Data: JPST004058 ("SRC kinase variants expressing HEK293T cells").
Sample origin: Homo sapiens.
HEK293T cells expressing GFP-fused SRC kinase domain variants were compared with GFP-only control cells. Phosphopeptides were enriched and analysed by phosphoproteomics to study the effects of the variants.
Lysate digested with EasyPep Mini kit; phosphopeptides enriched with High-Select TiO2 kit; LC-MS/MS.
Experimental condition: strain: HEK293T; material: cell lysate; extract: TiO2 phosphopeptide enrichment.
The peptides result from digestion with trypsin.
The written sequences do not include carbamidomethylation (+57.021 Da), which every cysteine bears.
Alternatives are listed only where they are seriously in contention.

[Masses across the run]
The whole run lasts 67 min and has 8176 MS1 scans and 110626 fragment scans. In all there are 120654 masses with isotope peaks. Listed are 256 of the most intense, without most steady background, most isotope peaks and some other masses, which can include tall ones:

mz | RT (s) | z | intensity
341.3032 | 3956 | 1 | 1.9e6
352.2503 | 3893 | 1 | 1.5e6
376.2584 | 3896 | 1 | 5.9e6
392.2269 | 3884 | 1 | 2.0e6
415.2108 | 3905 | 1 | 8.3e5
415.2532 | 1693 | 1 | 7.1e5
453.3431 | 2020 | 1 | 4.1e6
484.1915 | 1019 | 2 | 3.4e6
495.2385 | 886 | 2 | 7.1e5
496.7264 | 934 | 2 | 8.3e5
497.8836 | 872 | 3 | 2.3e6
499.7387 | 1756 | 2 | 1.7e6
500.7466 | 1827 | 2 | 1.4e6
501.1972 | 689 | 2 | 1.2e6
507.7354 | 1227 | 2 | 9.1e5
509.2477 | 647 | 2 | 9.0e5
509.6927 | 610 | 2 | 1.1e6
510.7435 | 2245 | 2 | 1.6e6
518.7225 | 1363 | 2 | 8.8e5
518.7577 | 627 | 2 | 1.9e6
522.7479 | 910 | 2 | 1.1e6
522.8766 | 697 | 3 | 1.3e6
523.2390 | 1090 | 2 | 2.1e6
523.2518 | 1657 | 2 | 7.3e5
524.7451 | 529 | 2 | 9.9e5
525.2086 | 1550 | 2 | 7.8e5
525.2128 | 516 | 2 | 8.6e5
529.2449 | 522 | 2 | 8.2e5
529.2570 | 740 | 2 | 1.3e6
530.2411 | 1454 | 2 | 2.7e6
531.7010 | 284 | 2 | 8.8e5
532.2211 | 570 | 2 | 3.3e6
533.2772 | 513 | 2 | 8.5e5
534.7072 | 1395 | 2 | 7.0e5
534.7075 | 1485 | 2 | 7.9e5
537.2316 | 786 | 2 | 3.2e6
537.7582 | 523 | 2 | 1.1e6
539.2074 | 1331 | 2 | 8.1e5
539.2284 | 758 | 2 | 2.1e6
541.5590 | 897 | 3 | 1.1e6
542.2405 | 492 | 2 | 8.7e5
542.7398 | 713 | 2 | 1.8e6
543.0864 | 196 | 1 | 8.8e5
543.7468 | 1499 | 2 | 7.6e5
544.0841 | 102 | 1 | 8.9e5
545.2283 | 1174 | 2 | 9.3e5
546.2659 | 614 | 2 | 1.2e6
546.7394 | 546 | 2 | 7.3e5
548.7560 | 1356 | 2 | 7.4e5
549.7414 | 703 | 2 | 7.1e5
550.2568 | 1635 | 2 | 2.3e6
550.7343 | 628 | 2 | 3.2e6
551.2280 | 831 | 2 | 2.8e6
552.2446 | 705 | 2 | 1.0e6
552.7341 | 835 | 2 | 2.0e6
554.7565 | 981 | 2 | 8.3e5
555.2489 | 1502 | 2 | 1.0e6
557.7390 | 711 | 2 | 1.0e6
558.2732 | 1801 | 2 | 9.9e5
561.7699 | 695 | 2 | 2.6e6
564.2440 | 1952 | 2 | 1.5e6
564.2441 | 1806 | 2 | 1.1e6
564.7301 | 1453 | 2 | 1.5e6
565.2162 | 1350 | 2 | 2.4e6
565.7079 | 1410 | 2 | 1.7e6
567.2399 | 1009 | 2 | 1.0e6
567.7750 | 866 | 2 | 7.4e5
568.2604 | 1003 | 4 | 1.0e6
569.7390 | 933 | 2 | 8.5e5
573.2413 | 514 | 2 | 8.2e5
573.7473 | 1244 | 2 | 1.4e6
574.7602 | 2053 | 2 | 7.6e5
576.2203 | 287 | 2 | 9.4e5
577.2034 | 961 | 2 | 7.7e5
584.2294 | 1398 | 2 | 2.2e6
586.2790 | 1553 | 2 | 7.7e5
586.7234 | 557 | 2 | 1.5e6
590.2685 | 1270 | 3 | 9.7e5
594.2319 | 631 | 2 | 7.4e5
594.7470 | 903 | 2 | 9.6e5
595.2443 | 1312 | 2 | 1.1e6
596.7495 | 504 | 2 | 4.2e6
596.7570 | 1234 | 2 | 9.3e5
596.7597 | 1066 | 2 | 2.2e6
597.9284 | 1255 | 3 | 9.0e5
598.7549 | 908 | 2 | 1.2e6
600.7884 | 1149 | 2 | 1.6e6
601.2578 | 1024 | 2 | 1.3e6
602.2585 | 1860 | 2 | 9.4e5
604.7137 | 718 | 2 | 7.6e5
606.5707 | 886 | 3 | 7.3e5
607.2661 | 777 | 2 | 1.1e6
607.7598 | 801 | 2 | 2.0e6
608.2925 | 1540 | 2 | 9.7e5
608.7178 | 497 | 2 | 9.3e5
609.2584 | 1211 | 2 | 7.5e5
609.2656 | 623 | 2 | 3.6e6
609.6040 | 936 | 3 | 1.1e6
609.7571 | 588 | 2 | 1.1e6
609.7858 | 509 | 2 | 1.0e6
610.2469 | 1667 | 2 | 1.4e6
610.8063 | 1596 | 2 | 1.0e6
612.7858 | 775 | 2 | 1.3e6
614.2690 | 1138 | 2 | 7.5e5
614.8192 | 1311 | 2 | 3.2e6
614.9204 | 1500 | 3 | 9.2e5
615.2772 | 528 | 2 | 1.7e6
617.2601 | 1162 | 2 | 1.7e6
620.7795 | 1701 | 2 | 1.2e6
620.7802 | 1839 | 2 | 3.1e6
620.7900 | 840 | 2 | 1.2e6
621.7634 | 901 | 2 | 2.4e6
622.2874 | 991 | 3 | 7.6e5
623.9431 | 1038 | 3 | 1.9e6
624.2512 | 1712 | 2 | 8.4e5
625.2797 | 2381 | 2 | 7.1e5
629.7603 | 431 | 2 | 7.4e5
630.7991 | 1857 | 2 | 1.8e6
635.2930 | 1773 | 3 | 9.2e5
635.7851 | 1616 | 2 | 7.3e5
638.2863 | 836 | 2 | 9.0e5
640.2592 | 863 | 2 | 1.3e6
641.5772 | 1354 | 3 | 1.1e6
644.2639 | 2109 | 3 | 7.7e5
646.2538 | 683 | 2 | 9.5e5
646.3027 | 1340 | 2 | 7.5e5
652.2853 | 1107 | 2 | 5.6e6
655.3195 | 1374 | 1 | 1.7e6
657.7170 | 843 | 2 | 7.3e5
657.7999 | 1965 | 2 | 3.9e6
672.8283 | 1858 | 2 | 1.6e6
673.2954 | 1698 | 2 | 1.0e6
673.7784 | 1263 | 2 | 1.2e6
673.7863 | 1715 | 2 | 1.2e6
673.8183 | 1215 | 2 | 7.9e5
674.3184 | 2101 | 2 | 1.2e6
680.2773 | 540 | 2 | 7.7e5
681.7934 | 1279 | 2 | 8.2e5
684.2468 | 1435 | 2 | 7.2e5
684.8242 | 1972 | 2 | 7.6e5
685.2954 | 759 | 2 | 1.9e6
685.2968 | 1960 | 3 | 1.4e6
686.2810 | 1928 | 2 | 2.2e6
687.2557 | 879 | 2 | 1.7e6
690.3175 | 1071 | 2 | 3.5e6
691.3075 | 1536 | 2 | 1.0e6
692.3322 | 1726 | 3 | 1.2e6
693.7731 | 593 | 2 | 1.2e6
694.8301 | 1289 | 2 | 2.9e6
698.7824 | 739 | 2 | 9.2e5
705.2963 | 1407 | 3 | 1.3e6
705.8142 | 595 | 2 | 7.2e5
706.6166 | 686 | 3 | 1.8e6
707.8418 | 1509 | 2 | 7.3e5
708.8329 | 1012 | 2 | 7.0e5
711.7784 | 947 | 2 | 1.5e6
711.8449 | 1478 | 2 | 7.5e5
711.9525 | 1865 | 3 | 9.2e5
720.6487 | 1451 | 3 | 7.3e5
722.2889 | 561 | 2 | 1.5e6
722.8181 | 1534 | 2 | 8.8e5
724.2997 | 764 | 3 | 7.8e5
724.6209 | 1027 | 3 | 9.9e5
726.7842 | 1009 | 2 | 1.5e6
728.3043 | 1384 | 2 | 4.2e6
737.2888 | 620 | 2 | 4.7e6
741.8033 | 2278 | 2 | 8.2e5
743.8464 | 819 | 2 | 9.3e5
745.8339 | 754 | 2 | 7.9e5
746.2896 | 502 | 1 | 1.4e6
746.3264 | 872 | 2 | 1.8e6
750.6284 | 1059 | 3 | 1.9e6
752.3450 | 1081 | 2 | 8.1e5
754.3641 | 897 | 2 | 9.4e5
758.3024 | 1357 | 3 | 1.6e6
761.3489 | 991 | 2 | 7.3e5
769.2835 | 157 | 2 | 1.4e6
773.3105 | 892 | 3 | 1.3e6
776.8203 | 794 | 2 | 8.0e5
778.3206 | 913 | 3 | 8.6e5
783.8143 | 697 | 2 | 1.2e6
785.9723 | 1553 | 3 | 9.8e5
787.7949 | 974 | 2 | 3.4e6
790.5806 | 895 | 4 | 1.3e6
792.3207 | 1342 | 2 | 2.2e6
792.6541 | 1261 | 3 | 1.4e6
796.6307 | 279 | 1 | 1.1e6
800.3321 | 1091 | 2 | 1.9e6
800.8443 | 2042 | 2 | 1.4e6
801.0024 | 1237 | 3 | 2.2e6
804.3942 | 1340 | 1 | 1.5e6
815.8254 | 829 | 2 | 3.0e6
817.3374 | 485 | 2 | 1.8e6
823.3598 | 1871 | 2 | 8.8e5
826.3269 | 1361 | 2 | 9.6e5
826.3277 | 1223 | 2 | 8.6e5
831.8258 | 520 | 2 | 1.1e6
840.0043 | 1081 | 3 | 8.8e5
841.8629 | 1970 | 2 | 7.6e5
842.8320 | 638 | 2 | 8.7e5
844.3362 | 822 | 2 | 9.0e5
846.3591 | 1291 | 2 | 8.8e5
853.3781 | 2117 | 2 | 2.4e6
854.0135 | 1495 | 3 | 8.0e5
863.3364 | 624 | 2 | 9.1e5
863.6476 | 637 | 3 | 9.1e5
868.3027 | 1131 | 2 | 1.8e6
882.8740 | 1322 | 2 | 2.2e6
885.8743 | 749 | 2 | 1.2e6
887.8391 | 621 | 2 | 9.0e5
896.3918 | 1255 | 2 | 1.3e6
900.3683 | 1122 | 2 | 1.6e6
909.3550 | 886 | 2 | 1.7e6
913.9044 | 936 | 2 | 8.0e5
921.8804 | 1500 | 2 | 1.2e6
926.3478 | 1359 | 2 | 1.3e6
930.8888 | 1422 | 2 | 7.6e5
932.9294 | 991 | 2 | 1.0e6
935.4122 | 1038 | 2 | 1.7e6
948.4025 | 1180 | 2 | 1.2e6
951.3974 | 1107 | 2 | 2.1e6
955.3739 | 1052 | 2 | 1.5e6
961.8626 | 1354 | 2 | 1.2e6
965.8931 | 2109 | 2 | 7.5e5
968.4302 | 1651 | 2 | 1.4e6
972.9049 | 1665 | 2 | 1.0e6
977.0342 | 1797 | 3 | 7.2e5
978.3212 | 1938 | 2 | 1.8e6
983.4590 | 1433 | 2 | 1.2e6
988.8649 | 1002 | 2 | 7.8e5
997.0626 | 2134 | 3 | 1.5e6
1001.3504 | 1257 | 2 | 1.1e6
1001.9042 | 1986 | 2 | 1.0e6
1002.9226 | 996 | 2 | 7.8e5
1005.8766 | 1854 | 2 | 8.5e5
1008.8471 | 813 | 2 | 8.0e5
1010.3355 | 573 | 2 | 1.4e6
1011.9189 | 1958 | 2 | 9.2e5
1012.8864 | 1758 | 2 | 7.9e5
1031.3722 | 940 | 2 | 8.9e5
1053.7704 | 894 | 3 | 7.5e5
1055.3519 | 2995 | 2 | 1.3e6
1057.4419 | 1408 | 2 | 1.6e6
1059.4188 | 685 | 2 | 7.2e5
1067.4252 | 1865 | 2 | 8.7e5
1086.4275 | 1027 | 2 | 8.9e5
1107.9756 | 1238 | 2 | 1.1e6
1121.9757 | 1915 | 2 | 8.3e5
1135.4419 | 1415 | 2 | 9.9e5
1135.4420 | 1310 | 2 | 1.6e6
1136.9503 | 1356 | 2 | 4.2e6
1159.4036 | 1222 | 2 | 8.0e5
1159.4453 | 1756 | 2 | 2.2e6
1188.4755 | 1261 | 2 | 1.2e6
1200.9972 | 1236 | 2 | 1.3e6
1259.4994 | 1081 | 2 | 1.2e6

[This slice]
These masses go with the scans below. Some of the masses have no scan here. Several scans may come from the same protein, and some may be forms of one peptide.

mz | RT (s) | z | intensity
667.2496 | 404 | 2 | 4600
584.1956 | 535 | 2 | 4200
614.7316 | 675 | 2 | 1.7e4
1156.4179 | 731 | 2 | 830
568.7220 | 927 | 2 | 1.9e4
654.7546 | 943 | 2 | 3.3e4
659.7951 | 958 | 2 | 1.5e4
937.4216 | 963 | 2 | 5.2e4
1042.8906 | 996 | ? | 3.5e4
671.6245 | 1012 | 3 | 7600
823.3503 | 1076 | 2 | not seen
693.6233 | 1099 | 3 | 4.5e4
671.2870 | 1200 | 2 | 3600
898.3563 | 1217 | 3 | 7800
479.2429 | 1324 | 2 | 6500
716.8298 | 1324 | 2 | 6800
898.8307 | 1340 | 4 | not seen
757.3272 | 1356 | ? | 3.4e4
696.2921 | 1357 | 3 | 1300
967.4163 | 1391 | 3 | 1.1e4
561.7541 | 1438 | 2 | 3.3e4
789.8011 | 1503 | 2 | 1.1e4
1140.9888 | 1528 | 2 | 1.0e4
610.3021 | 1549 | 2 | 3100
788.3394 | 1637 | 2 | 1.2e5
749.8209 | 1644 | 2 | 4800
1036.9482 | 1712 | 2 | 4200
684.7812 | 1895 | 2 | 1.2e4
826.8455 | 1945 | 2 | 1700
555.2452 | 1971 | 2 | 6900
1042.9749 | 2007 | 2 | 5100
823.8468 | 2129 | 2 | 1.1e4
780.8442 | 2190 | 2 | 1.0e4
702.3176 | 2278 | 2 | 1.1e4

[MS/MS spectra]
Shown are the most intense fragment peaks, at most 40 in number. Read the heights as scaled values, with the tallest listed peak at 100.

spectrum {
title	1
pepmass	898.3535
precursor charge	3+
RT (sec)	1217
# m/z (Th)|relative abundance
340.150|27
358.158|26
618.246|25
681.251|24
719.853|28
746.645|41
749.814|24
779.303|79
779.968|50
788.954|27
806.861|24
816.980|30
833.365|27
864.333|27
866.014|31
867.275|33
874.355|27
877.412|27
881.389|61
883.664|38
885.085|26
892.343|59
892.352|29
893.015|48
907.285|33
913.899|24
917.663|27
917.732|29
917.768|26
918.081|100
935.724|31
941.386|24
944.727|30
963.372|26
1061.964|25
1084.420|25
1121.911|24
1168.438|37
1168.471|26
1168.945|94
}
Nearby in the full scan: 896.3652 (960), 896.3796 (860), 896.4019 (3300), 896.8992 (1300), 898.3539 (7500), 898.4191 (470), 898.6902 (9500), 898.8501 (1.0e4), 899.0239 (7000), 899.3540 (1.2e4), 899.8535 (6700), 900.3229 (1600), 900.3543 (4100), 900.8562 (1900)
Peak labels: y19++ (1084.420) | y21++ (1168.438) | y21+++ (779.303) | b3 (358.158) | b3-H2O (340.150) | b15-H3PO4++ (806.861) | precursor-H2O+++ (892.343) | y21++ isotope (1168.945)
Sequence: EDLPAENGETKTEES[+79.9663]PAS[+79.9663]DEAGEK (50%)

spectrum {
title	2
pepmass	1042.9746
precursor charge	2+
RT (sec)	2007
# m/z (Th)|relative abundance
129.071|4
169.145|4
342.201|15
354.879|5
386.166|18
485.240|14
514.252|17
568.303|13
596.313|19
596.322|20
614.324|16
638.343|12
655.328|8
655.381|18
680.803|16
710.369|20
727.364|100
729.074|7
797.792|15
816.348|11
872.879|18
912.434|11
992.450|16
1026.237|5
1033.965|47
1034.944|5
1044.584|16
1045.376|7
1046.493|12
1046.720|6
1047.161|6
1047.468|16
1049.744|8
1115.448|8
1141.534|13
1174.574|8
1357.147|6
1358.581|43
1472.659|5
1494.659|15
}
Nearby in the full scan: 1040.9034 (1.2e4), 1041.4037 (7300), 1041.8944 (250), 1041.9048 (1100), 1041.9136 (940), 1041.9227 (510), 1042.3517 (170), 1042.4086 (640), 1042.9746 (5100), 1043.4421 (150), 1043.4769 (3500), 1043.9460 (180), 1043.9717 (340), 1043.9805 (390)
Peak labels: y6 (816.348) | y11 (1358.581) | y12 (1472.659) | b3 (342.201) | b5 (514.252) | b7 (727.364) | b11 (1141.534) | precursor-H2O++ (1033.965) | GDVN internal (386.166)
Sequence: IEVGDVNPSETQY[+79.9663]ISEPK (80%); else IEVGDVNPSETQYIS[+79.9663]EPK (5%)

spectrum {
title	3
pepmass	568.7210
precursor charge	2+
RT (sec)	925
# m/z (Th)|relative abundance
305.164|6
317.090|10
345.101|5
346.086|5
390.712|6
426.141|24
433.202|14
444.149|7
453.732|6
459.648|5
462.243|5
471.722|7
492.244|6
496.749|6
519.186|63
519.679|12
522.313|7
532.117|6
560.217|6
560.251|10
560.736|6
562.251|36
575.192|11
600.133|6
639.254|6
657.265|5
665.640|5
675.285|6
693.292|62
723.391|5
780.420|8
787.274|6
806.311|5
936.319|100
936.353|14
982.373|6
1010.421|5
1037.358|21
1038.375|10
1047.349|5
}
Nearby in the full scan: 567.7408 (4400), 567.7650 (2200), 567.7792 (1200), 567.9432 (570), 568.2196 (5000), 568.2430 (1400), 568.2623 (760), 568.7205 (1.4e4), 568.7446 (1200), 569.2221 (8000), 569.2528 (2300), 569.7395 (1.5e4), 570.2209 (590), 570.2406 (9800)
Peak labels: y3 (433.202) | y4 (562.251) | y5 (693.292) | y6 (936.319) | y7 (1037.358) | y7++ (519.186) | b3 (444.149) | b4 (575.192) | y5-H2O (675.285) | y6-H2O++ (459.648) | b3-H2O (426.141) | precursor-NH3++ (560.217)
Sequence: VTY[+79.9663]MEEER (99%)

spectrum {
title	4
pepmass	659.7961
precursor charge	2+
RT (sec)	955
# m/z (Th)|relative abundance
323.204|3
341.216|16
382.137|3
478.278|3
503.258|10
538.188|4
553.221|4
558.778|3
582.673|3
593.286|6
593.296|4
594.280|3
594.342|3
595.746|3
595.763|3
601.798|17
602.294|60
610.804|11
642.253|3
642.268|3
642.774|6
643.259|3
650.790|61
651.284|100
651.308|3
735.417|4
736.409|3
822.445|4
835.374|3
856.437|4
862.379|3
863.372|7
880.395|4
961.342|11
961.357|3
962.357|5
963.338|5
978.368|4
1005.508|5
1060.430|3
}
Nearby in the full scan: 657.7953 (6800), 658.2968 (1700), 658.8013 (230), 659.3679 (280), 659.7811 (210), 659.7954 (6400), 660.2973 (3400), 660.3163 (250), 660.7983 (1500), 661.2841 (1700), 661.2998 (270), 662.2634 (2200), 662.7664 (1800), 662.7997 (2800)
Peak labels: y3 (341.216) | y4 (478.278) | y7 (735.417) | y8 (822.445) | y11++ (595.763) | b9 (978.368) | y10-H3PO4 (1005.508) | y10-H3PO4++ (503.258) | b9-H3PO4 (880.395) | b9-NH3 (961.342) | precursor-H3PO4++ (610.804) | precursor-H2O++ (650.790) | precursor-NH3++ (651.284)
Sequence: QSNS[+79.9663]SSGLHPPK (85%); else QS[+79.9663]NSSSGLHPPK (5%)

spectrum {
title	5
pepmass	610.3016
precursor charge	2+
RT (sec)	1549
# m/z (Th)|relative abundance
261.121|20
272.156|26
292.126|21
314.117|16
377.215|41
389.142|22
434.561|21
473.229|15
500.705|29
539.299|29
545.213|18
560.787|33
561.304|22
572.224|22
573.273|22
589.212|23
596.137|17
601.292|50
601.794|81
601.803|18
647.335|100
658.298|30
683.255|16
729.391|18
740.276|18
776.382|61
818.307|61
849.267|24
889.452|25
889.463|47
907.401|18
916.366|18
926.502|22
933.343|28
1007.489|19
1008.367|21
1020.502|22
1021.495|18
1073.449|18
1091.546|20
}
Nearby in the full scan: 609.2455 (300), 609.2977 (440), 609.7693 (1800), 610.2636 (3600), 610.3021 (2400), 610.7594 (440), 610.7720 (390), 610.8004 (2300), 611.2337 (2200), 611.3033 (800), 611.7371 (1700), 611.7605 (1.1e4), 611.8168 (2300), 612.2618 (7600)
Peak labels: y6 (647.335) | y7 (776.382) | y8 (889.463) | y9 (1020.502) | y10 (1091.546) | b5 (573.273) | b3-NH3 (314.117) | precursor-H2O++ (601.292) | precursor-NH3++ (601.794)
Sequence: QAMLENASDIK (99%)

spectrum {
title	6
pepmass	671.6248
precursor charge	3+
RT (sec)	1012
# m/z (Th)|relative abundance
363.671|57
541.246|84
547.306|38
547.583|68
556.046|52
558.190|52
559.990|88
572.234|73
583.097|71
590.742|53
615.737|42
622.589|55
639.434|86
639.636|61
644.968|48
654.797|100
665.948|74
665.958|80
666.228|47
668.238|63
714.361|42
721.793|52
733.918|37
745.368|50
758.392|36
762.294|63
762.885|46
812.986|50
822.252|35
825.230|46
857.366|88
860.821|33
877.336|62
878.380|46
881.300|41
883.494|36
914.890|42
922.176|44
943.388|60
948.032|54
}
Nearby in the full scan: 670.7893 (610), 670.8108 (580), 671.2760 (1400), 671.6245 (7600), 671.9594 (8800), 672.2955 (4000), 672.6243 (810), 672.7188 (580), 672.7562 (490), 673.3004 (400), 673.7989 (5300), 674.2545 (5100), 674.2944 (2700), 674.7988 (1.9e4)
Peak labels: y5 (547.306) | y9++ (572.234) | b7++ (363.671) | b14++ (762.294) | b16++ (877.336) | y7-H2O (745.368) | precursor-NH3+++ (665.948)
Sequence: KGDEPQASGY[+79.9663]HSEGETLK (75%); else KGDEPQASGYHS[+79.9663]EGETLK (15%)

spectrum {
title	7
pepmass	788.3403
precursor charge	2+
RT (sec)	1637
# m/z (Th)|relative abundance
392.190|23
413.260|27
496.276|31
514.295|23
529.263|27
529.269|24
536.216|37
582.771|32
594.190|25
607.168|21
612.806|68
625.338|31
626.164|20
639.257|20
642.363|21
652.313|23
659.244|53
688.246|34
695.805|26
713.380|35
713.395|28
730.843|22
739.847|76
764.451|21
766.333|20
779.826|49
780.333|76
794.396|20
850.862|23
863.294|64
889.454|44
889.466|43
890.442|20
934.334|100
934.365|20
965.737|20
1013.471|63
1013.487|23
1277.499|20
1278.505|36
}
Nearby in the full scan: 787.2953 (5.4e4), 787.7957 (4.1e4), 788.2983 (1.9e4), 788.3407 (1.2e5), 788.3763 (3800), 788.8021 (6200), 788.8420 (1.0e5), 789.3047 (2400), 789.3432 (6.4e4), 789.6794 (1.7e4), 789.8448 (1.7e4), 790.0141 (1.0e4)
Peak labels: y6 (863.294) | y7 (934.334) | y10 (1277.499) | y10++ (639.257) | y11++ (695.805) | b6 (529.263) | b8 (713.380) | precursor-NH3++ (779.826) | precursor-NH3++ isotope (780.333)
Sequence: AGGIETIANEY[+79.9663]SDR (85%)

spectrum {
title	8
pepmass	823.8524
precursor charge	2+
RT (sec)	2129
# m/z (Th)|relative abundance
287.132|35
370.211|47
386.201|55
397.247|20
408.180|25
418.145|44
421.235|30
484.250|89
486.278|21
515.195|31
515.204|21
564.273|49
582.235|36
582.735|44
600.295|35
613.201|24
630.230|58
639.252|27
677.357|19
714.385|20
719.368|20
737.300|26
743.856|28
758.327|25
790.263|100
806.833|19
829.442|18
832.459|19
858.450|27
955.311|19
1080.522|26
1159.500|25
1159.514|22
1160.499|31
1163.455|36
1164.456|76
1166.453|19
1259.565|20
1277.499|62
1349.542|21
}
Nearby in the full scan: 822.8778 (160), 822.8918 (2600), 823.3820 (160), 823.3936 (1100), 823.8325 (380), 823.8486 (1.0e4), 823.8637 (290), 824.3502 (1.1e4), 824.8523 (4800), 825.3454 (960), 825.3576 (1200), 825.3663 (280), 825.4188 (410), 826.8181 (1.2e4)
Peak labels: y2 (418.145) | y4 (630.230) | y5 (790.263) | y8 (1163.455) | y8++ (582.235) | y9 (1277.499) | y9++ (639.252) | b4 (370.211) | b5 (484.250) | y4-NH3 (613.201) | y12-NH3++ (758.327) | b6-NH3 (564.273) | b7-NH3 (677.357) | y8++ isotope (582.735)
Sequence: NALANPLYCPDY[+79.9663]R (90%)

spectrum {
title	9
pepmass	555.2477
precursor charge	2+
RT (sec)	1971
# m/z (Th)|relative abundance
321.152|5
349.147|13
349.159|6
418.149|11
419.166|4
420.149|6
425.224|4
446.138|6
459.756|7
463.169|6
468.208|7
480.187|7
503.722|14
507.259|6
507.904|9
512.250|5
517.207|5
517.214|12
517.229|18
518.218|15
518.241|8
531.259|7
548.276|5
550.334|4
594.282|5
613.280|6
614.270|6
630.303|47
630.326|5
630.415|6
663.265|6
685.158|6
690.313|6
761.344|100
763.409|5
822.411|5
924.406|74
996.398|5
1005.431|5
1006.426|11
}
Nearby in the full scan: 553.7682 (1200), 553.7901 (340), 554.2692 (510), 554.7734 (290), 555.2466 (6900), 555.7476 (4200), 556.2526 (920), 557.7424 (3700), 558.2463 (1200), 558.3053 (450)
Peak labels: y2 (418.149) | y3 (517.214) | y4 (630.303) | y5 (761.344) | y6 (924.406) | b3 (349.147) | b4 (480.187) | y4-NH3 (613.280) | b4-NH3 (463.169) | a3 (321.152)
Sequence: NAYMLVY[+79.9663]R (99%)

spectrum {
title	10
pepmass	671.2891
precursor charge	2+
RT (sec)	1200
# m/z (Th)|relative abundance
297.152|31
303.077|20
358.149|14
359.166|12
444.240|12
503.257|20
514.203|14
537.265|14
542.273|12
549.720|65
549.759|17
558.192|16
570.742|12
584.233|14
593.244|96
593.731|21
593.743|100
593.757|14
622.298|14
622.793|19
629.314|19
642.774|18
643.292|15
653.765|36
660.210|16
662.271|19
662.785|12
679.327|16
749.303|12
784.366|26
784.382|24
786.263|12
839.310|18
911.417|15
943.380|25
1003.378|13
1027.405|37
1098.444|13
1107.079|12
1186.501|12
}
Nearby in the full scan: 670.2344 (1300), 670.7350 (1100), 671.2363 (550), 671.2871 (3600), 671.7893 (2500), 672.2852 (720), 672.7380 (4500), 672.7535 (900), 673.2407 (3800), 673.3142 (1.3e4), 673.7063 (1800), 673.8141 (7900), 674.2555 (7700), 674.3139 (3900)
Peak labels: y4 (503.257) | y7 (784.366) | y8 (1027.405) | y8++ (514.203) | y9 (1098.444) | y9++ (549.720) | y10++ (593.244) | y11++ (642.774) | b5 (558.192) | b8 (839.310) | b11 (1186.501) | b11++ (593.757) | y10-H2O++ (584.233) | b4-H2O (297.152) | precursor-H3PO4++ (622.298) | precursor-H2O++ (662.271) | precursor-NH3++ (662.785) | GHY internal (358.149) | y10++ isotope (593.743)
Sequence: GVSAY[+79.9663]SGHYIAH (99%)

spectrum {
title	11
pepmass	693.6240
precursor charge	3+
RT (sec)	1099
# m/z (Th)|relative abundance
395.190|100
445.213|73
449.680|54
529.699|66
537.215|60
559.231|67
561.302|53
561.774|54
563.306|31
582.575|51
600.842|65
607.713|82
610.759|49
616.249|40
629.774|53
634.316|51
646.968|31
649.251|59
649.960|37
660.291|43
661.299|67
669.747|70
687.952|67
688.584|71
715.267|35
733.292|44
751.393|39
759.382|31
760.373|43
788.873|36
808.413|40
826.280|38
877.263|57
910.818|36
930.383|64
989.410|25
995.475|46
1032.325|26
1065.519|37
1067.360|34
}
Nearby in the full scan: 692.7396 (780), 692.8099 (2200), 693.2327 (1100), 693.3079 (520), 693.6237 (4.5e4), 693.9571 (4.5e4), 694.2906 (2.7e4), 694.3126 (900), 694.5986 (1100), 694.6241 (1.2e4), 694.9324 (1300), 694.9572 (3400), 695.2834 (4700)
Peak labels: y5 (563.306) | y7 (751.393) | y8 (808.413) | y11 (1065.519) | b6 (649.251) | b11++ (607.713) | b10-H2O (1067.360) | precursor-NH3+++ (687.952)
Sequence: GNS[+79.9663]RPGT[+79.9663]PSAEGGSTSSTLR (65%); else GNSRPGT[+79.9663]PS[+79.9663]AEGGSTSSTLR (20%); else GNS[+79.9663]RPGTPS[+79.9663]AEGGSTSSTLR (5%)

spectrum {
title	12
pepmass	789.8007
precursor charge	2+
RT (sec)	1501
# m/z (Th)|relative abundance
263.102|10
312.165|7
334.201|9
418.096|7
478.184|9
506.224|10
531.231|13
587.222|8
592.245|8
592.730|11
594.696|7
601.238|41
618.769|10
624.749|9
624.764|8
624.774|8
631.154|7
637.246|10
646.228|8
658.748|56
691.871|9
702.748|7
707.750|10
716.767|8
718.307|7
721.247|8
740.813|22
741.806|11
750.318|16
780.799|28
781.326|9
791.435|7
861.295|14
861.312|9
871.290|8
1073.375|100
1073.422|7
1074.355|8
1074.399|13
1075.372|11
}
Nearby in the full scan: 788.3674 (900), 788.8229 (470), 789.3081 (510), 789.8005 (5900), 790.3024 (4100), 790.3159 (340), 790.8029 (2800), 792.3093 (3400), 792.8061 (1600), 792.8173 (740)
Peak labels: y3 (531.231) | y5 (861.295) | y7 (1073.375) | y8++ (601.238) | y9++ (658.748) | b2 (263.102) | b4 (506.224) | b6 (718.307) | b10++ (702.748) | y8-NH3++ (592.730) | y10-NH3++ (707.750) | precursor-H3PO4++ (740.813) | precursor-H2O++ (780.799)
Sequence: FDDKPDY[+79.9663]SY[+79.9663]LR (95%)

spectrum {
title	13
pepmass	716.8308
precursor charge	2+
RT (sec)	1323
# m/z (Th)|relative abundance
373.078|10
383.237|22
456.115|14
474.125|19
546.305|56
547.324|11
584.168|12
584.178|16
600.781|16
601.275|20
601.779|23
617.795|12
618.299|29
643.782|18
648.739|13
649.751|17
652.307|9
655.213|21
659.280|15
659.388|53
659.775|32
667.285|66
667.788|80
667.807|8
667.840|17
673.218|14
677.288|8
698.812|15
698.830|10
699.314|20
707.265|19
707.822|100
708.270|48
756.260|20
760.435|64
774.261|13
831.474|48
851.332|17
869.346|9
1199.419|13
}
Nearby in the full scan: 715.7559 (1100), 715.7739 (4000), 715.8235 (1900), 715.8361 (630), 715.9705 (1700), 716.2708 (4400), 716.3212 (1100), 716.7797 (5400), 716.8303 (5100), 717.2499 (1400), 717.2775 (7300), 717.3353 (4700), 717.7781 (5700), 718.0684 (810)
Peak labels: y3 (383.237) | y4 (546.305) | y5 (659.388) | y6 (760.435) | y7 (831.474) | y10++ (652.307) | b2 (373.078) | b3 (474.125) | b5 (673.218) | b6 (774.261) | b10++ (643.782) | b3-H2O (456.115) | b4-H2O (584.178) | b5-H2O (655.213) | b6-H2O (756.260) | b7-H2O (869.346) | precursor-H3PO4++ (667.840) | precursor-H2O++ (707.822)
Sequence: EY[+79.9663]TQATIYVHK (99%)

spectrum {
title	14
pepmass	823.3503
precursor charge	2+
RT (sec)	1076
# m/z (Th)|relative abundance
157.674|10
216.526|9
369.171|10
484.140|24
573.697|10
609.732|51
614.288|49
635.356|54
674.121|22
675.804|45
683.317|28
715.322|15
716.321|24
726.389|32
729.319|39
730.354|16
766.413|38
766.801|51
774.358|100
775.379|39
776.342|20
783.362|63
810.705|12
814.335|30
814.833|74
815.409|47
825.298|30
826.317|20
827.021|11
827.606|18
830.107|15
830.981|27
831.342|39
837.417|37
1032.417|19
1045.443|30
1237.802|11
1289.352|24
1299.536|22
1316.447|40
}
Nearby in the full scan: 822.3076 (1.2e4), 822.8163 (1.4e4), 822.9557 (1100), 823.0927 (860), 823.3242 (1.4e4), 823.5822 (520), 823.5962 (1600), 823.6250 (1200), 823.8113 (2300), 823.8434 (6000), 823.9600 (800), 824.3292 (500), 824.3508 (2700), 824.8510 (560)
Peak labels: y5 (715.322) | y8 (1032.417) | y12++ (766.801) | b5 (614.288) | b6 (729.319) | precursor-H3PO4++ (774.358) | precursor-H2O++ (814.335) | precursor-NH3++ (814.833)
Sequence: LNRDDDSDLY[+79.9663]SPR (50%); else LNRDDDS[+79.9663]DLYSPR (40%)

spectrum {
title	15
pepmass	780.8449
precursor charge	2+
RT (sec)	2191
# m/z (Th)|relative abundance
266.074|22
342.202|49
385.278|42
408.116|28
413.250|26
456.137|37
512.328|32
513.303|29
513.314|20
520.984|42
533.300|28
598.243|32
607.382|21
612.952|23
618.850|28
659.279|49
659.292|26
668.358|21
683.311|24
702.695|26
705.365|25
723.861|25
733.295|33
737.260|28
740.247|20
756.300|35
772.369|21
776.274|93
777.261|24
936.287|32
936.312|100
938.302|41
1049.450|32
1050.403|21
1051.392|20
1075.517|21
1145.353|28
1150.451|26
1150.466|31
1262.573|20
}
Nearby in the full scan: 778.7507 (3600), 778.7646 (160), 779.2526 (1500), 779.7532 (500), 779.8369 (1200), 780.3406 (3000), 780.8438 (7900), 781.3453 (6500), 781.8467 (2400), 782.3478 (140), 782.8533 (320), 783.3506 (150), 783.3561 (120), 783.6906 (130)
Peak labels: y5 (776.274) | y6 (936.287) | b3 (342.202) | b6-H2O (607.382)
Sequence: ELVAVICPY[+79.9663]CEK (90%)

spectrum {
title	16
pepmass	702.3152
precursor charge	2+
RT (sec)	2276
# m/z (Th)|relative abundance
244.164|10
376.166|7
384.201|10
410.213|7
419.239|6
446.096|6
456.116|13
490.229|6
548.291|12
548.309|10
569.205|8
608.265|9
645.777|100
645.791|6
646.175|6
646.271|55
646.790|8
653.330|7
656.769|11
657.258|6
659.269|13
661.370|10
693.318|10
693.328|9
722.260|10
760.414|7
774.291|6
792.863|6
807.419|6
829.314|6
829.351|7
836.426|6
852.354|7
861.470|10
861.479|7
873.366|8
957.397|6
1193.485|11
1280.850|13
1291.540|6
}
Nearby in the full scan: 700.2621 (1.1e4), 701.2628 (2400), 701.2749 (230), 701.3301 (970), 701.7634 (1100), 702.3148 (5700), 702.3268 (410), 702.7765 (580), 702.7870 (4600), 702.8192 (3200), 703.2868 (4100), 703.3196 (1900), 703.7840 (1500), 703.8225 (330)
Peak labels: y3 (419.239) | y4 (548.291) | y5 (661.370) | y9 (1193.485) | y10++ (645.777) | b4 (569.205) | precursor-H3PO4++ (653.330) | precursor-H2O++ (693.318) | DY[+79.9663]S internal (446.096) | PDY[+79.9663] internal (456.116)
Sequence: LPDY[+79.9663]SSIEIMR (95%)

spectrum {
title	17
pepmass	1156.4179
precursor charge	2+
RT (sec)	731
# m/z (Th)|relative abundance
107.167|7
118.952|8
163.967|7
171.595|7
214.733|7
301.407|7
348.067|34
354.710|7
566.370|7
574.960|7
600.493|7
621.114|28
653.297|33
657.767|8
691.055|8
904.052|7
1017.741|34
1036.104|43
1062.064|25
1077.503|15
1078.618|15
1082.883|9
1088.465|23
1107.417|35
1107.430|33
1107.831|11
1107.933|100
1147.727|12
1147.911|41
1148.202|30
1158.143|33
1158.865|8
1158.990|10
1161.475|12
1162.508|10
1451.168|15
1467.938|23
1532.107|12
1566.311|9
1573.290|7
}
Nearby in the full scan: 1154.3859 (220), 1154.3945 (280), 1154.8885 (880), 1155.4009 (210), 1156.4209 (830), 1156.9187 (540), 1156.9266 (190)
Peak labels: no assignments
Sequence: no reliable match

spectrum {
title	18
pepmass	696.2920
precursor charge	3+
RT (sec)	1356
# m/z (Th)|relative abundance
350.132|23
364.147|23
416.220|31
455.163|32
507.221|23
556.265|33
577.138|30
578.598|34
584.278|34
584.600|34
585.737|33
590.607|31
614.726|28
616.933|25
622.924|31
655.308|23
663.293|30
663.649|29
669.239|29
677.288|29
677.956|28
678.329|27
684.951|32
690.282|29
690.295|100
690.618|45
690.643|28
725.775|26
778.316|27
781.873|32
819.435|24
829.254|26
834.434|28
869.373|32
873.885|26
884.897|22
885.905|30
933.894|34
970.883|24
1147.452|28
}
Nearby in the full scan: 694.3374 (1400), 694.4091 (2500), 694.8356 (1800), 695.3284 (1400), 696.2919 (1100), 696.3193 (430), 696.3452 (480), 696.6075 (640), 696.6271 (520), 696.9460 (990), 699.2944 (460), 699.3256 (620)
Peak labels: y14++ (869.373) | y15++ (933.894) | y16+++ (677.288) | b3 (350.132) | b16++ (970.883) | b11-H2O++ (669.239) | precursor-NH3+++ (690.618)
Sequence: GYESESSRY[+79.9663]ESQNTELK (20%); else GYESESS[+79.9663]RYESQNTELK (10%); else GYESES[+79.9663]SRYESQNTELK (10%); else GYES[+79.9663]ESSRYESQNTELK (5%)

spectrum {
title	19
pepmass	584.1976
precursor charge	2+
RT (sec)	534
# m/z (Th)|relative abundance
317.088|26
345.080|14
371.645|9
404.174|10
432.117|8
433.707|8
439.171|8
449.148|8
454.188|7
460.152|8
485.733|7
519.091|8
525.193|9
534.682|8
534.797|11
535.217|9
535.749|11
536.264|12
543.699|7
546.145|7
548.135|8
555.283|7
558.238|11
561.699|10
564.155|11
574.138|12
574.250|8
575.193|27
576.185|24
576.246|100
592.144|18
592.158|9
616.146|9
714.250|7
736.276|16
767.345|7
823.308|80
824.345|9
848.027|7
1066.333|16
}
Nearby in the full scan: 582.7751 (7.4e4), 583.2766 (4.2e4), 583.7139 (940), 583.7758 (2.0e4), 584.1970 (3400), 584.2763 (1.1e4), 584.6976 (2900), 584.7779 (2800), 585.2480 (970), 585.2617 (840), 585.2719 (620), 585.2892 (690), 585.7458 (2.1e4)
Peak labels: y5 (576.246) | y6 (736.276) | y7 (823.308) | y8 (1066.333) | b2 (345.080) | b3 (432.117) | b4 (592.144) | y5-H2O (558.238) | b4-H2O (574.138) | a2 (317.088) | a4 (564.155) | precursor-H2O++ (575.193) | SCPD internal (460.152)
Sequence: TY[+79.9663]SCPDCGK (99%)

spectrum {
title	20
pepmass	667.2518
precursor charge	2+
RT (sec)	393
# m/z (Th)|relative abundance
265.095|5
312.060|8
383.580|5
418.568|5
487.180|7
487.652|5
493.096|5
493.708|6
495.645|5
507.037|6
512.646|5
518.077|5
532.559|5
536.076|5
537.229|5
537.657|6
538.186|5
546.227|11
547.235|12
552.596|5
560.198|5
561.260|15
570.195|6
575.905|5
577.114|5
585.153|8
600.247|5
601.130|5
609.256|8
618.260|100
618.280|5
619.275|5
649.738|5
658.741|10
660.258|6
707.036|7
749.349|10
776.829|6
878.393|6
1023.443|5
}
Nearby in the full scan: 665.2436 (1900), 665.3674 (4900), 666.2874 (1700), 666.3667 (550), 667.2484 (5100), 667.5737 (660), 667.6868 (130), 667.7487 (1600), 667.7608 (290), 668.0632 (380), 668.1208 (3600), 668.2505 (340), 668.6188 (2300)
Peak labels: y5 (561.260) | y7 (749.349) | y8 (878.393) | b3 (312.060) | b6 (585.153) | y11-H3PO4++ (546.227) | b6-H3PO4 (487.180) | precursor-H3PO4++ (618.260) | precursor-NH3++ (658.741)
Sequence: SGS[+79.9663]GSESTGAEER (40%); else SGSGS[+79.9663]ESTGAEER (35%); else S[+79.9663]GSGSESTGAEER (15%)

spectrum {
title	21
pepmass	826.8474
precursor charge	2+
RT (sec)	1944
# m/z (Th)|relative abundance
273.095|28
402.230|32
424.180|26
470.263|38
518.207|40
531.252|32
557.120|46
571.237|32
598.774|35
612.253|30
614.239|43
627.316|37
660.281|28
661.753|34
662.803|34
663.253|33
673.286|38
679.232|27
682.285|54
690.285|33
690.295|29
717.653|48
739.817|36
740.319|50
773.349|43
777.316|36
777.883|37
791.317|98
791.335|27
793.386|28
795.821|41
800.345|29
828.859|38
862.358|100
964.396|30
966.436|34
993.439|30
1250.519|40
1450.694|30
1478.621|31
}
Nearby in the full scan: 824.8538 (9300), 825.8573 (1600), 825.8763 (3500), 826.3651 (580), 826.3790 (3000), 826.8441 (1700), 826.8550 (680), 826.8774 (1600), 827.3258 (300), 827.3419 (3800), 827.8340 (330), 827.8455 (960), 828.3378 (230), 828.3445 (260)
Peak labels: y7 (862.358) | y10 (1250.519) | y13++ (777.316) | b6 (660.281) | b7 (791.317)
Sequence: VDTSQEMSFLS[+79.9663]SNK (35%); else VDTSQEMSFLSS[+79.9663]NK (30%); else VDTSQEMS[+79.9663]FLSSNK (20%)

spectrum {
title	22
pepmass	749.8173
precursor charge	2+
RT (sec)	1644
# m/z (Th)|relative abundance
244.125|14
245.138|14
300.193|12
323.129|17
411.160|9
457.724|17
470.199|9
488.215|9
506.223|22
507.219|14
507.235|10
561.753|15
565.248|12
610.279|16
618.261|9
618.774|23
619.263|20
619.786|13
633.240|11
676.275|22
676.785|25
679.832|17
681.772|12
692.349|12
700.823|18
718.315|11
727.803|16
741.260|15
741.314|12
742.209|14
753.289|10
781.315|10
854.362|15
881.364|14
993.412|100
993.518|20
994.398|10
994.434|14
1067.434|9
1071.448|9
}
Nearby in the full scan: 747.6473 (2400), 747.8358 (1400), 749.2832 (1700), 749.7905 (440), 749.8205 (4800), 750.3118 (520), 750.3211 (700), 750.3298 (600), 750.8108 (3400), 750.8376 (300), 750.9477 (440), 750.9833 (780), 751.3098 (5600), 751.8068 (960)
Compared with scan 12, this peptide measures about 79.97 Da lighter. The peaks in common include scan 12's b4 and b6. Shifted by that mass, divided by the ion's charge: scan 12's y5 to 781.315, y7 to 993.412, y9++ to 618.774.
Peak labels: y4 (618.261) | y5 (781.315) | y7 (993.412) | y9++ (618.774) | y10++ (676.275) | b4 (506.223) | b6 (718.315) | b7 (881.364) | b4-H2O (488.215) | precursor-H3PO4++ (700.823) | precursor-NH3++ (741.314)
Sequence: FDDKPDYSY[+79.9663]LR (95%)

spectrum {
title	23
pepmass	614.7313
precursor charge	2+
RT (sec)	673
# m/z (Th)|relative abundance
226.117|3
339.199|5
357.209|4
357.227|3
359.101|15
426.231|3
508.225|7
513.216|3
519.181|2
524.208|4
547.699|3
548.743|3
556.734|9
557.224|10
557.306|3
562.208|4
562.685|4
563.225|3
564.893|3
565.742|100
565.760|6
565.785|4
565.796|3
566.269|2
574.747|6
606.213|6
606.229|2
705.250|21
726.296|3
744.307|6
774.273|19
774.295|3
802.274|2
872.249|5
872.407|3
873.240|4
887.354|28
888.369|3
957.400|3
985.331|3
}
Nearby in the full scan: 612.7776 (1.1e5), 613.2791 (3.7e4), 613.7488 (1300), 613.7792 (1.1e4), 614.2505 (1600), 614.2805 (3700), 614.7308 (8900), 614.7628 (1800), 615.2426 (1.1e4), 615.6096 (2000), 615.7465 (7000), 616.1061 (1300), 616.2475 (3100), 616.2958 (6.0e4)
Peak labels: y3 (519.181) | y5 (705.250) | y6 (872.249) | y7 (985.331) | y8++ (557.224) | b3 (357.209) | b4 (524.208) | y6-H3PO4 (774.273) | y7-H3PO4 (887.354) | y8-H3PO4++ (508.225) | b2-H2O (226.117) | b3-H2O (339.199) | b4-H3PO4 (426.231) | b5-H2O (563.225) | precursor-H3PO4++ (565.742) | precursor-NH3++ (606.213)
Sequence: DKLS[+79.9663]GEY[+79.9663]EK (99%)

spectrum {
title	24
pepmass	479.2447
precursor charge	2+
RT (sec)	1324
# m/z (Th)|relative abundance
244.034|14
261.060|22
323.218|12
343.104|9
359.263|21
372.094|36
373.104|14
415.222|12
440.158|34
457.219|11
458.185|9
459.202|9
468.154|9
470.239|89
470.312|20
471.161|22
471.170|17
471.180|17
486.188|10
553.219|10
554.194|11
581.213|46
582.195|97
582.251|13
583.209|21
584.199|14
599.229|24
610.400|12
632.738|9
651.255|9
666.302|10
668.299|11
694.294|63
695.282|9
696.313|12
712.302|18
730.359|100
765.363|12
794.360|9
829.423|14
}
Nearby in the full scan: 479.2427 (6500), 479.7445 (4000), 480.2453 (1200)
Peak labels: y3 (359.263) | y5 (730.359) | y6 (829.423) | y6++ (415.222) | b3 (471.161) | b4 (599.229) | b5 (712.302) | b4-H2O (581.213) | b4-NH3 (582.195) | b5-H2O (694.294) | b5-NH3 (695.282) | b6-NH3 (794.360) | precursor-H2O++ (470.239) | VY[+79.9663] internal (343.104) | Y[+79.9663]Q internal (372.094)
Sequence: QVY[+79.9663]QIVK (98%)

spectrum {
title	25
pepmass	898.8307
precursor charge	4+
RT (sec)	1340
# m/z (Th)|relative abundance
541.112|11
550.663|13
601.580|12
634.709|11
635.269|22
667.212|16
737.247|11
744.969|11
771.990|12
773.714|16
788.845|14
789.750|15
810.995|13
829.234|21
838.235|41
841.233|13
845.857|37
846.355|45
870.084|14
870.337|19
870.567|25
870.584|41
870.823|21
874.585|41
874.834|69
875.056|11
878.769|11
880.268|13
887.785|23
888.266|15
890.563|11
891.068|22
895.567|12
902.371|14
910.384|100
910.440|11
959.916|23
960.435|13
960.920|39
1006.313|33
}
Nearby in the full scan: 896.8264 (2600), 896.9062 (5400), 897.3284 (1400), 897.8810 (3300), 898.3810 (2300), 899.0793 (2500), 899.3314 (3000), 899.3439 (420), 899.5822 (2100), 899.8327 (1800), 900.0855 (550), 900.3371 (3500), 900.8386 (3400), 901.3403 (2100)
Peak labels: no assignments
Sequence: unassigned

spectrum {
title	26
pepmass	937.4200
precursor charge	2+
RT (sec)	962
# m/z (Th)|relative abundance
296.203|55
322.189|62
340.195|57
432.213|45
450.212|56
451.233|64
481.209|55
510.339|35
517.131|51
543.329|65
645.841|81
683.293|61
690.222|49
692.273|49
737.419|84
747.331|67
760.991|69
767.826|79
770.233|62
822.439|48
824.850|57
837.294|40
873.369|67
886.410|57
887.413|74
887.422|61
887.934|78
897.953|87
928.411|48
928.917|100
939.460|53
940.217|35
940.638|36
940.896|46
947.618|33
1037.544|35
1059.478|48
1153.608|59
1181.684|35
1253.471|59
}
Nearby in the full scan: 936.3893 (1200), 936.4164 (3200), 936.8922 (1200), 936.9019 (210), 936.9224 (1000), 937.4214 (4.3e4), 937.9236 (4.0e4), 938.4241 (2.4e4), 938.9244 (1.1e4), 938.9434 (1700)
Peak labels: y4 (450.212) | y7 (837.294) | y11 (1253.471) | y14++ (767.826) | y15++ (824.850) | y16++ (873.369) | b3 (340.195) | b8 (822.439) | b10 (1037.544) | y4-H2O (432.213) | b3-H2O (322.189) | b14-H2O++ (747.331) | precursor-H2O++ (928.411) | precursor-NH3++ (928.917) | GY[+79.9663]SE internal (517.131)
Sequence: KPNPLANSNTSGY[+79.9663]SESK (60%); else KPNPLANSNTSGYSES[+79.9663]K (10%); else KPNPLANSNTS[+79.9663]GYSESK (10%); else KPNPLANSNTSGYS[+79.9663]ESK (5%)

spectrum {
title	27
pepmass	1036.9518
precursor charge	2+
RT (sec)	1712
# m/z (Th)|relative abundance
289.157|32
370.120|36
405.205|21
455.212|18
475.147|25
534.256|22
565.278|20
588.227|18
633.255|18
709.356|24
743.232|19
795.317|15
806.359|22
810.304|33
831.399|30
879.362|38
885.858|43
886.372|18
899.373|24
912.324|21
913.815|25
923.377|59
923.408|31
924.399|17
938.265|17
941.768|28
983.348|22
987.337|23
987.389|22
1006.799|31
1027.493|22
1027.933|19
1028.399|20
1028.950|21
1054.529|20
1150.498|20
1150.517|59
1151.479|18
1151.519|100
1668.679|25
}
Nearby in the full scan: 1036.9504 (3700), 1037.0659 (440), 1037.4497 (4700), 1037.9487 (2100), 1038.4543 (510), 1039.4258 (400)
Peak labels: y2 (289.157) | y4 (565.278) | y9 (924.399) | y11 (1150.517) | y15 (1668.679) | b3 (405.205) | b4 (534.256) | b7 (923.377) | precursor-H2O++ (1027.933)
Sequence: IYQEEEMPESGAGSEFNR (90%)

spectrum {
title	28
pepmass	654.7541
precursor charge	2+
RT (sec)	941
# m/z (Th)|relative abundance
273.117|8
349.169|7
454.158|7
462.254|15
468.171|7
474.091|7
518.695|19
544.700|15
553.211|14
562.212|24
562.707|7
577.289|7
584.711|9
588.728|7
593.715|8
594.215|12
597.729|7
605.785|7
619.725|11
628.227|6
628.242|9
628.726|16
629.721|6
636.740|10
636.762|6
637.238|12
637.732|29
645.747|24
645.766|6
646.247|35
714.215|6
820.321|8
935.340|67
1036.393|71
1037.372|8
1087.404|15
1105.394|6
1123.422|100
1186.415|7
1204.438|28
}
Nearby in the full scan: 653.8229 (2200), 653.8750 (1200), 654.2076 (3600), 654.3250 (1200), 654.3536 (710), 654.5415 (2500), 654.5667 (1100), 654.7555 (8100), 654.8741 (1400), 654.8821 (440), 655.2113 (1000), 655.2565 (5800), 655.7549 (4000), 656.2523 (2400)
Peak labels: y8 (1036.393) | y8++ (518.695) | y9 (1123.422) | y9++ (562.212) | y10++ (597.729) | b3 (273.117) | y9-H2O (1105.394) | y9-H2O++ (553.211) | y10-H2O++ (588.728) | precursor-H2O++ (645.747) | precursor-NH3++ (646.247)
Sequence: NASKPS[+79.9663]SS[+79.9663]TNR (30%); else NASKPS[+79.9663]S[+79.9663]STNR (25%); else NASKPS[+79.9663]SST[+79.9663]NR (15%); else NASKPSS[+79.9663]S[+79.9663]TNR (10%)

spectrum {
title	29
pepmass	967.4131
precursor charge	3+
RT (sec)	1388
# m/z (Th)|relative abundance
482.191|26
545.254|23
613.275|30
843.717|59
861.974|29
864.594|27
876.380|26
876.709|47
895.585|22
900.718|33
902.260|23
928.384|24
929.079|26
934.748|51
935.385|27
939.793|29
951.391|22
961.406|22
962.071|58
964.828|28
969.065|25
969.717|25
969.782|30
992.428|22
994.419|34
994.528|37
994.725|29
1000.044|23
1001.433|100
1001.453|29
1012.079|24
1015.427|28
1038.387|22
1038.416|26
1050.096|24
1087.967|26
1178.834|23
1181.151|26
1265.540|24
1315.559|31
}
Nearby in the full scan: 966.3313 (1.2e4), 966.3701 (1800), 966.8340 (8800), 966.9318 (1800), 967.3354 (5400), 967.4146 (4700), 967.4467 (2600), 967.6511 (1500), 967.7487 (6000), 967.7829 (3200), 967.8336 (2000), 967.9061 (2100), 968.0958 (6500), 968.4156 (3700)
Peak labels: y5 (545.254) | y17++ (994.419) | y22++ (1265.540) | y23+++ (876.380) | b6 (613.275) | b5-H2O (482.191) | precursor-H3PO4+++ (934.748) | precursor-H2O+++ (961.406) | y23+++ isotope (876.709)
Sequence: DSAPELNVSSS[+79.9663]ETEEDKEEAKPDGEK (15%); else DSAPELNVSS[+79.9663]SETEEDKEEAKPDGEK (15%); else DSAPELNVS[+79.9663]SSETEEDKEEAKPDGEK (15%); else DSAPELNVSSSET[+79.9663]EEDKEEAKPDGEK (10%)

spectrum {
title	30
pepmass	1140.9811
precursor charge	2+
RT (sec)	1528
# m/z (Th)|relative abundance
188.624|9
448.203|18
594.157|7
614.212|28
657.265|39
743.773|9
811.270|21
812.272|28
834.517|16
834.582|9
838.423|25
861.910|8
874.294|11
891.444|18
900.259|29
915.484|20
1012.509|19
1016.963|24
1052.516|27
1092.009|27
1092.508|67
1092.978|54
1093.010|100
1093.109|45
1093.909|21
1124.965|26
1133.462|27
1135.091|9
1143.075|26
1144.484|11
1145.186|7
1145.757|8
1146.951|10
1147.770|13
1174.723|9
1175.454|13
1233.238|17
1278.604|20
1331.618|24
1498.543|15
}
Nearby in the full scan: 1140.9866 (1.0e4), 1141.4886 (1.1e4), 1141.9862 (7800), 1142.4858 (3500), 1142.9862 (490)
Peak labels: y10 (1052.516) | y12 (1278.604) | b4 (614.212) | y8-NH3 (891.444) | precursor-H3PO4++ (1092.009) | precursor-H3PO4++ isotope (1092.508) | precursor-H3PO4++ 2nd isotope (1093.010)
Sequence: IY[+79.9663]QEEEMPESGAGSEFNRK (60%)

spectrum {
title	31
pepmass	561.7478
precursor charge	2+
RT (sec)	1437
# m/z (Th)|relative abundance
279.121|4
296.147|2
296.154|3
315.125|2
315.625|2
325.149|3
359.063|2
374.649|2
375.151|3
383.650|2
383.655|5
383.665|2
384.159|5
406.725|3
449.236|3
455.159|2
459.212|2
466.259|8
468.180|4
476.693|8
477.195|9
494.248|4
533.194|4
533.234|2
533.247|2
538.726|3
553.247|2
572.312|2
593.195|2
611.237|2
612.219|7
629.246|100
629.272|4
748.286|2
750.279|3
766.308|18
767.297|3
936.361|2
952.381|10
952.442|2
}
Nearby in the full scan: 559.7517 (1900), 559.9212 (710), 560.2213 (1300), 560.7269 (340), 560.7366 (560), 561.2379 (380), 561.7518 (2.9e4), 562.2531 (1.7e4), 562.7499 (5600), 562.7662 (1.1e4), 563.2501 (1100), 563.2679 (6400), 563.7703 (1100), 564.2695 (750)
Peak labels: y4 (629.246) | y4++ (315.125) | y5 (766.308) | y5++ (383.655) | y6 (952.381) | y6++ (476.693) | y7++ (533.234) | b4 (494.248) | b5++ (296.154) | y4-NH3 (612.219) | y6-NH3++ (468.180) | y6++ isotope (477.195)
Sequence: GLWHPY[+79.9663]NR (99%)

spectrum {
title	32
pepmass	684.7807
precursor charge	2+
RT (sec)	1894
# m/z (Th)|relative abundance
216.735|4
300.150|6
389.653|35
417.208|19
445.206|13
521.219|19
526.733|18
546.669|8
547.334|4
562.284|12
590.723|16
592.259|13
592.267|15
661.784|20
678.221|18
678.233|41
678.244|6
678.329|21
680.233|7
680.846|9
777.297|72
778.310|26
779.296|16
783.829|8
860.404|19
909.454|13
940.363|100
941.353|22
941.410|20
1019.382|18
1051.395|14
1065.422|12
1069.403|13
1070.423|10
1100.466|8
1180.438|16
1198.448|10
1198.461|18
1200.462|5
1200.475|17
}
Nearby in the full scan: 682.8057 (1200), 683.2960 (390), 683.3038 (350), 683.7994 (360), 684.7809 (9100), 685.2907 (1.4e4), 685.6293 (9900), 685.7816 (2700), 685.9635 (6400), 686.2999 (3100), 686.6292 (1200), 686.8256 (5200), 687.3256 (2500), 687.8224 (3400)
Peak labels: y4 (678.233) | y5 (777.297) | y6 (940.363) | y7 (1069.403) | y8 (1198.448) | b3 (300.150) | b5 (592.259) | y7-H2O (1051.395) | y8-H2O (1180.438) | y8-H2O++ (590.723) | VEEY internal (521.219)
Sequence: AVEEYVY[+79.9663]EMR (99%)

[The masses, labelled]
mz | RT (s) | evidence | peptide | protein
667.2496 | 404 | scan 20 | SGS[+79.9663]GSESTGAEER (site uncertain) | TRIP12
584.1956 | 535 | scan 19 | TY[+79.9663]SCPDCGK | ZNF768
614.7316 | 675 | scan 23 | DKLS[+79.9663]GEY[+79.9663]EK | HSPA4
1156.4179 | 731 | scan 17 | not assigned | -
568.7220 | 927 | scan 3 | VTY[+79.9663]MEEER | HSPA4
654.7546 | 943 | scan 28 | NASKPS[+79.9663]SS[+79.9663]TNR (only a guess) | USP54, if the peptide is right
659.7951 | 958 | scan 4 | QSNS[+79.9663]SSGLHPPK (site uncertain) | DMXL1
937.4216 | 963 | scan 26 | KPNPLANSNTSGY[+79.9663]SESK (site uncertain) | TRIP12
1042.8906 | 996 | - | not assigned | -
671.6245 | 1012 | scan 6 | KGDEPQASGY[+79.9663]HSEGETLK (site uncertain) | USP54
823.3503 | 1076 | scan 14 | LNRDDDSDLY[+79.9663]SPR (site uncertain) | SORBS1 (or a close relative)
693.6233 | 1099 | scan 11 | GNS[+79.9663]RPGT[+79.9663]PSAEGGSTSSTLR (site uncertain) | GTF2F1
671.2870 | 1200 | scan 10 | GVSAY[+79.9663]SGHYIAH | USP48
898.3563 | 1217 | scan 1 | EDLPAENGETKTEES[+79.9663]PAS[+79.9663]DEAGEK (uncertain) | HMGN1, if the peptide is right
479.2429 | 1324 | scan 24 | QVY[+79.9663]QIVK | NANS
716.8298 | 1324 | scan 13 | EY[+79.9663]TQATIYVHK | USP48
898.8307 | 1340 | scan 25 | not assigned | -
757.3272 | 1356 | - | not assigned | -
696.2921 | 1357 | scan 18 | GYESESSRY[+79.9663]ESQNTELK (only a guess) | ZNF768, if the peptide is right
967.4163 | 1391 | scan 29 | DSAPELNVSSS[+79.9663]ETEEDKEEAKPDGEK (only a guess) | USP48, if the peptide is right
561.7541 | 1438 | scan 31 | GLWHPY[+79.9663]NR | TRIP12
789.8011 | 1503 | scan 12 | FDDKPDY[+79.9663]SY[+79.9663]LR | CSNK1E (or a close relative)
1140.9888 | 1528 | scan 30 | IY[+79.9663]QEEEMPESGAGSEFNRK (uncertain) | GTF2F1, if the peptide is right
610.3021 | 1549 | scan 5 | QAMLENASDIK | ABCF1
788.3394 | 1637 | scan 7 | AGGIETIANEY[+79.9663]SDR | HSPA4
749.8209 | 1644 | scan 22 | FDDKPDYSY[+79.9663]LR | CSNK1E (or a close relative)
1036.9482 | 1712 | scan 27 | IYQEEEMPESGAGSEFNR | GTF2F1
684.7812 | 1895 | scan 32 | AVEEYVY[+79.9663]EMR | HSPA4
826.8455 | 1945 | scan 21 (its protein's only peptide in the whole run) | VDTSQEMSFLS[+79.9663]SNK (site uncertain) | SPATA31D3 (or a close relative) (rests on one peptide)
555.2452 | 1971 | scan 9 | NAYMLVY[+79.9663]R | USP48
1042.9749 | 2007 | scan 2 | IEVGDVNPSETQY[+79.9663]ISEPK (site uncertain) | USP48
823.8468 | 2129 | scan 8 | NALANPLYCPDY[+79.9663]R | UQCRC2
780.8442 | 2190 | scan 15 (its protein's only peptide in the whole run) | ELVAVICPY[+79.9663]CEK | ZFAND1 (rests on one peptide)
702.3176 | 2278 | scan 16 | LPDY[+79.9663]SSIEIMR | TRIP12

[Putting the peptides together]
- Scans 2, 9, 10 and 13: 4 peptides of Ubiquitin carboxyl-terminal hydrolase 48 (USP48, Q86UV5). These scans cover residues 346-357, 412-419, 822-839 and 858-868 of its 1035 residues. Scan 29 may belong here too.
- Scans 3, 7, 23 and 32: 4 peptides of Heat shock 70 kDa protein 4 (HSPA4, P34932). These scans cover residues 20-33, 103-110 and 620-638 of its 840 residues.
- Scans 11 and 27: 2 peptides of General transcription factor IIF subunit 1 (GTF2F1, P35269). These scans cover residues 56-73 and 383-402 of its 517 residues. Scan 30 may belong here too.
- Scans 16, 20, 26 and 31: 4 peptides of E3 ubiquitin-protein ligase TRIP12 (TRIP12, Q14669). These scans cover residues 159-171, 770-777, 799-815 and 1965-1975 of its 1992 residues.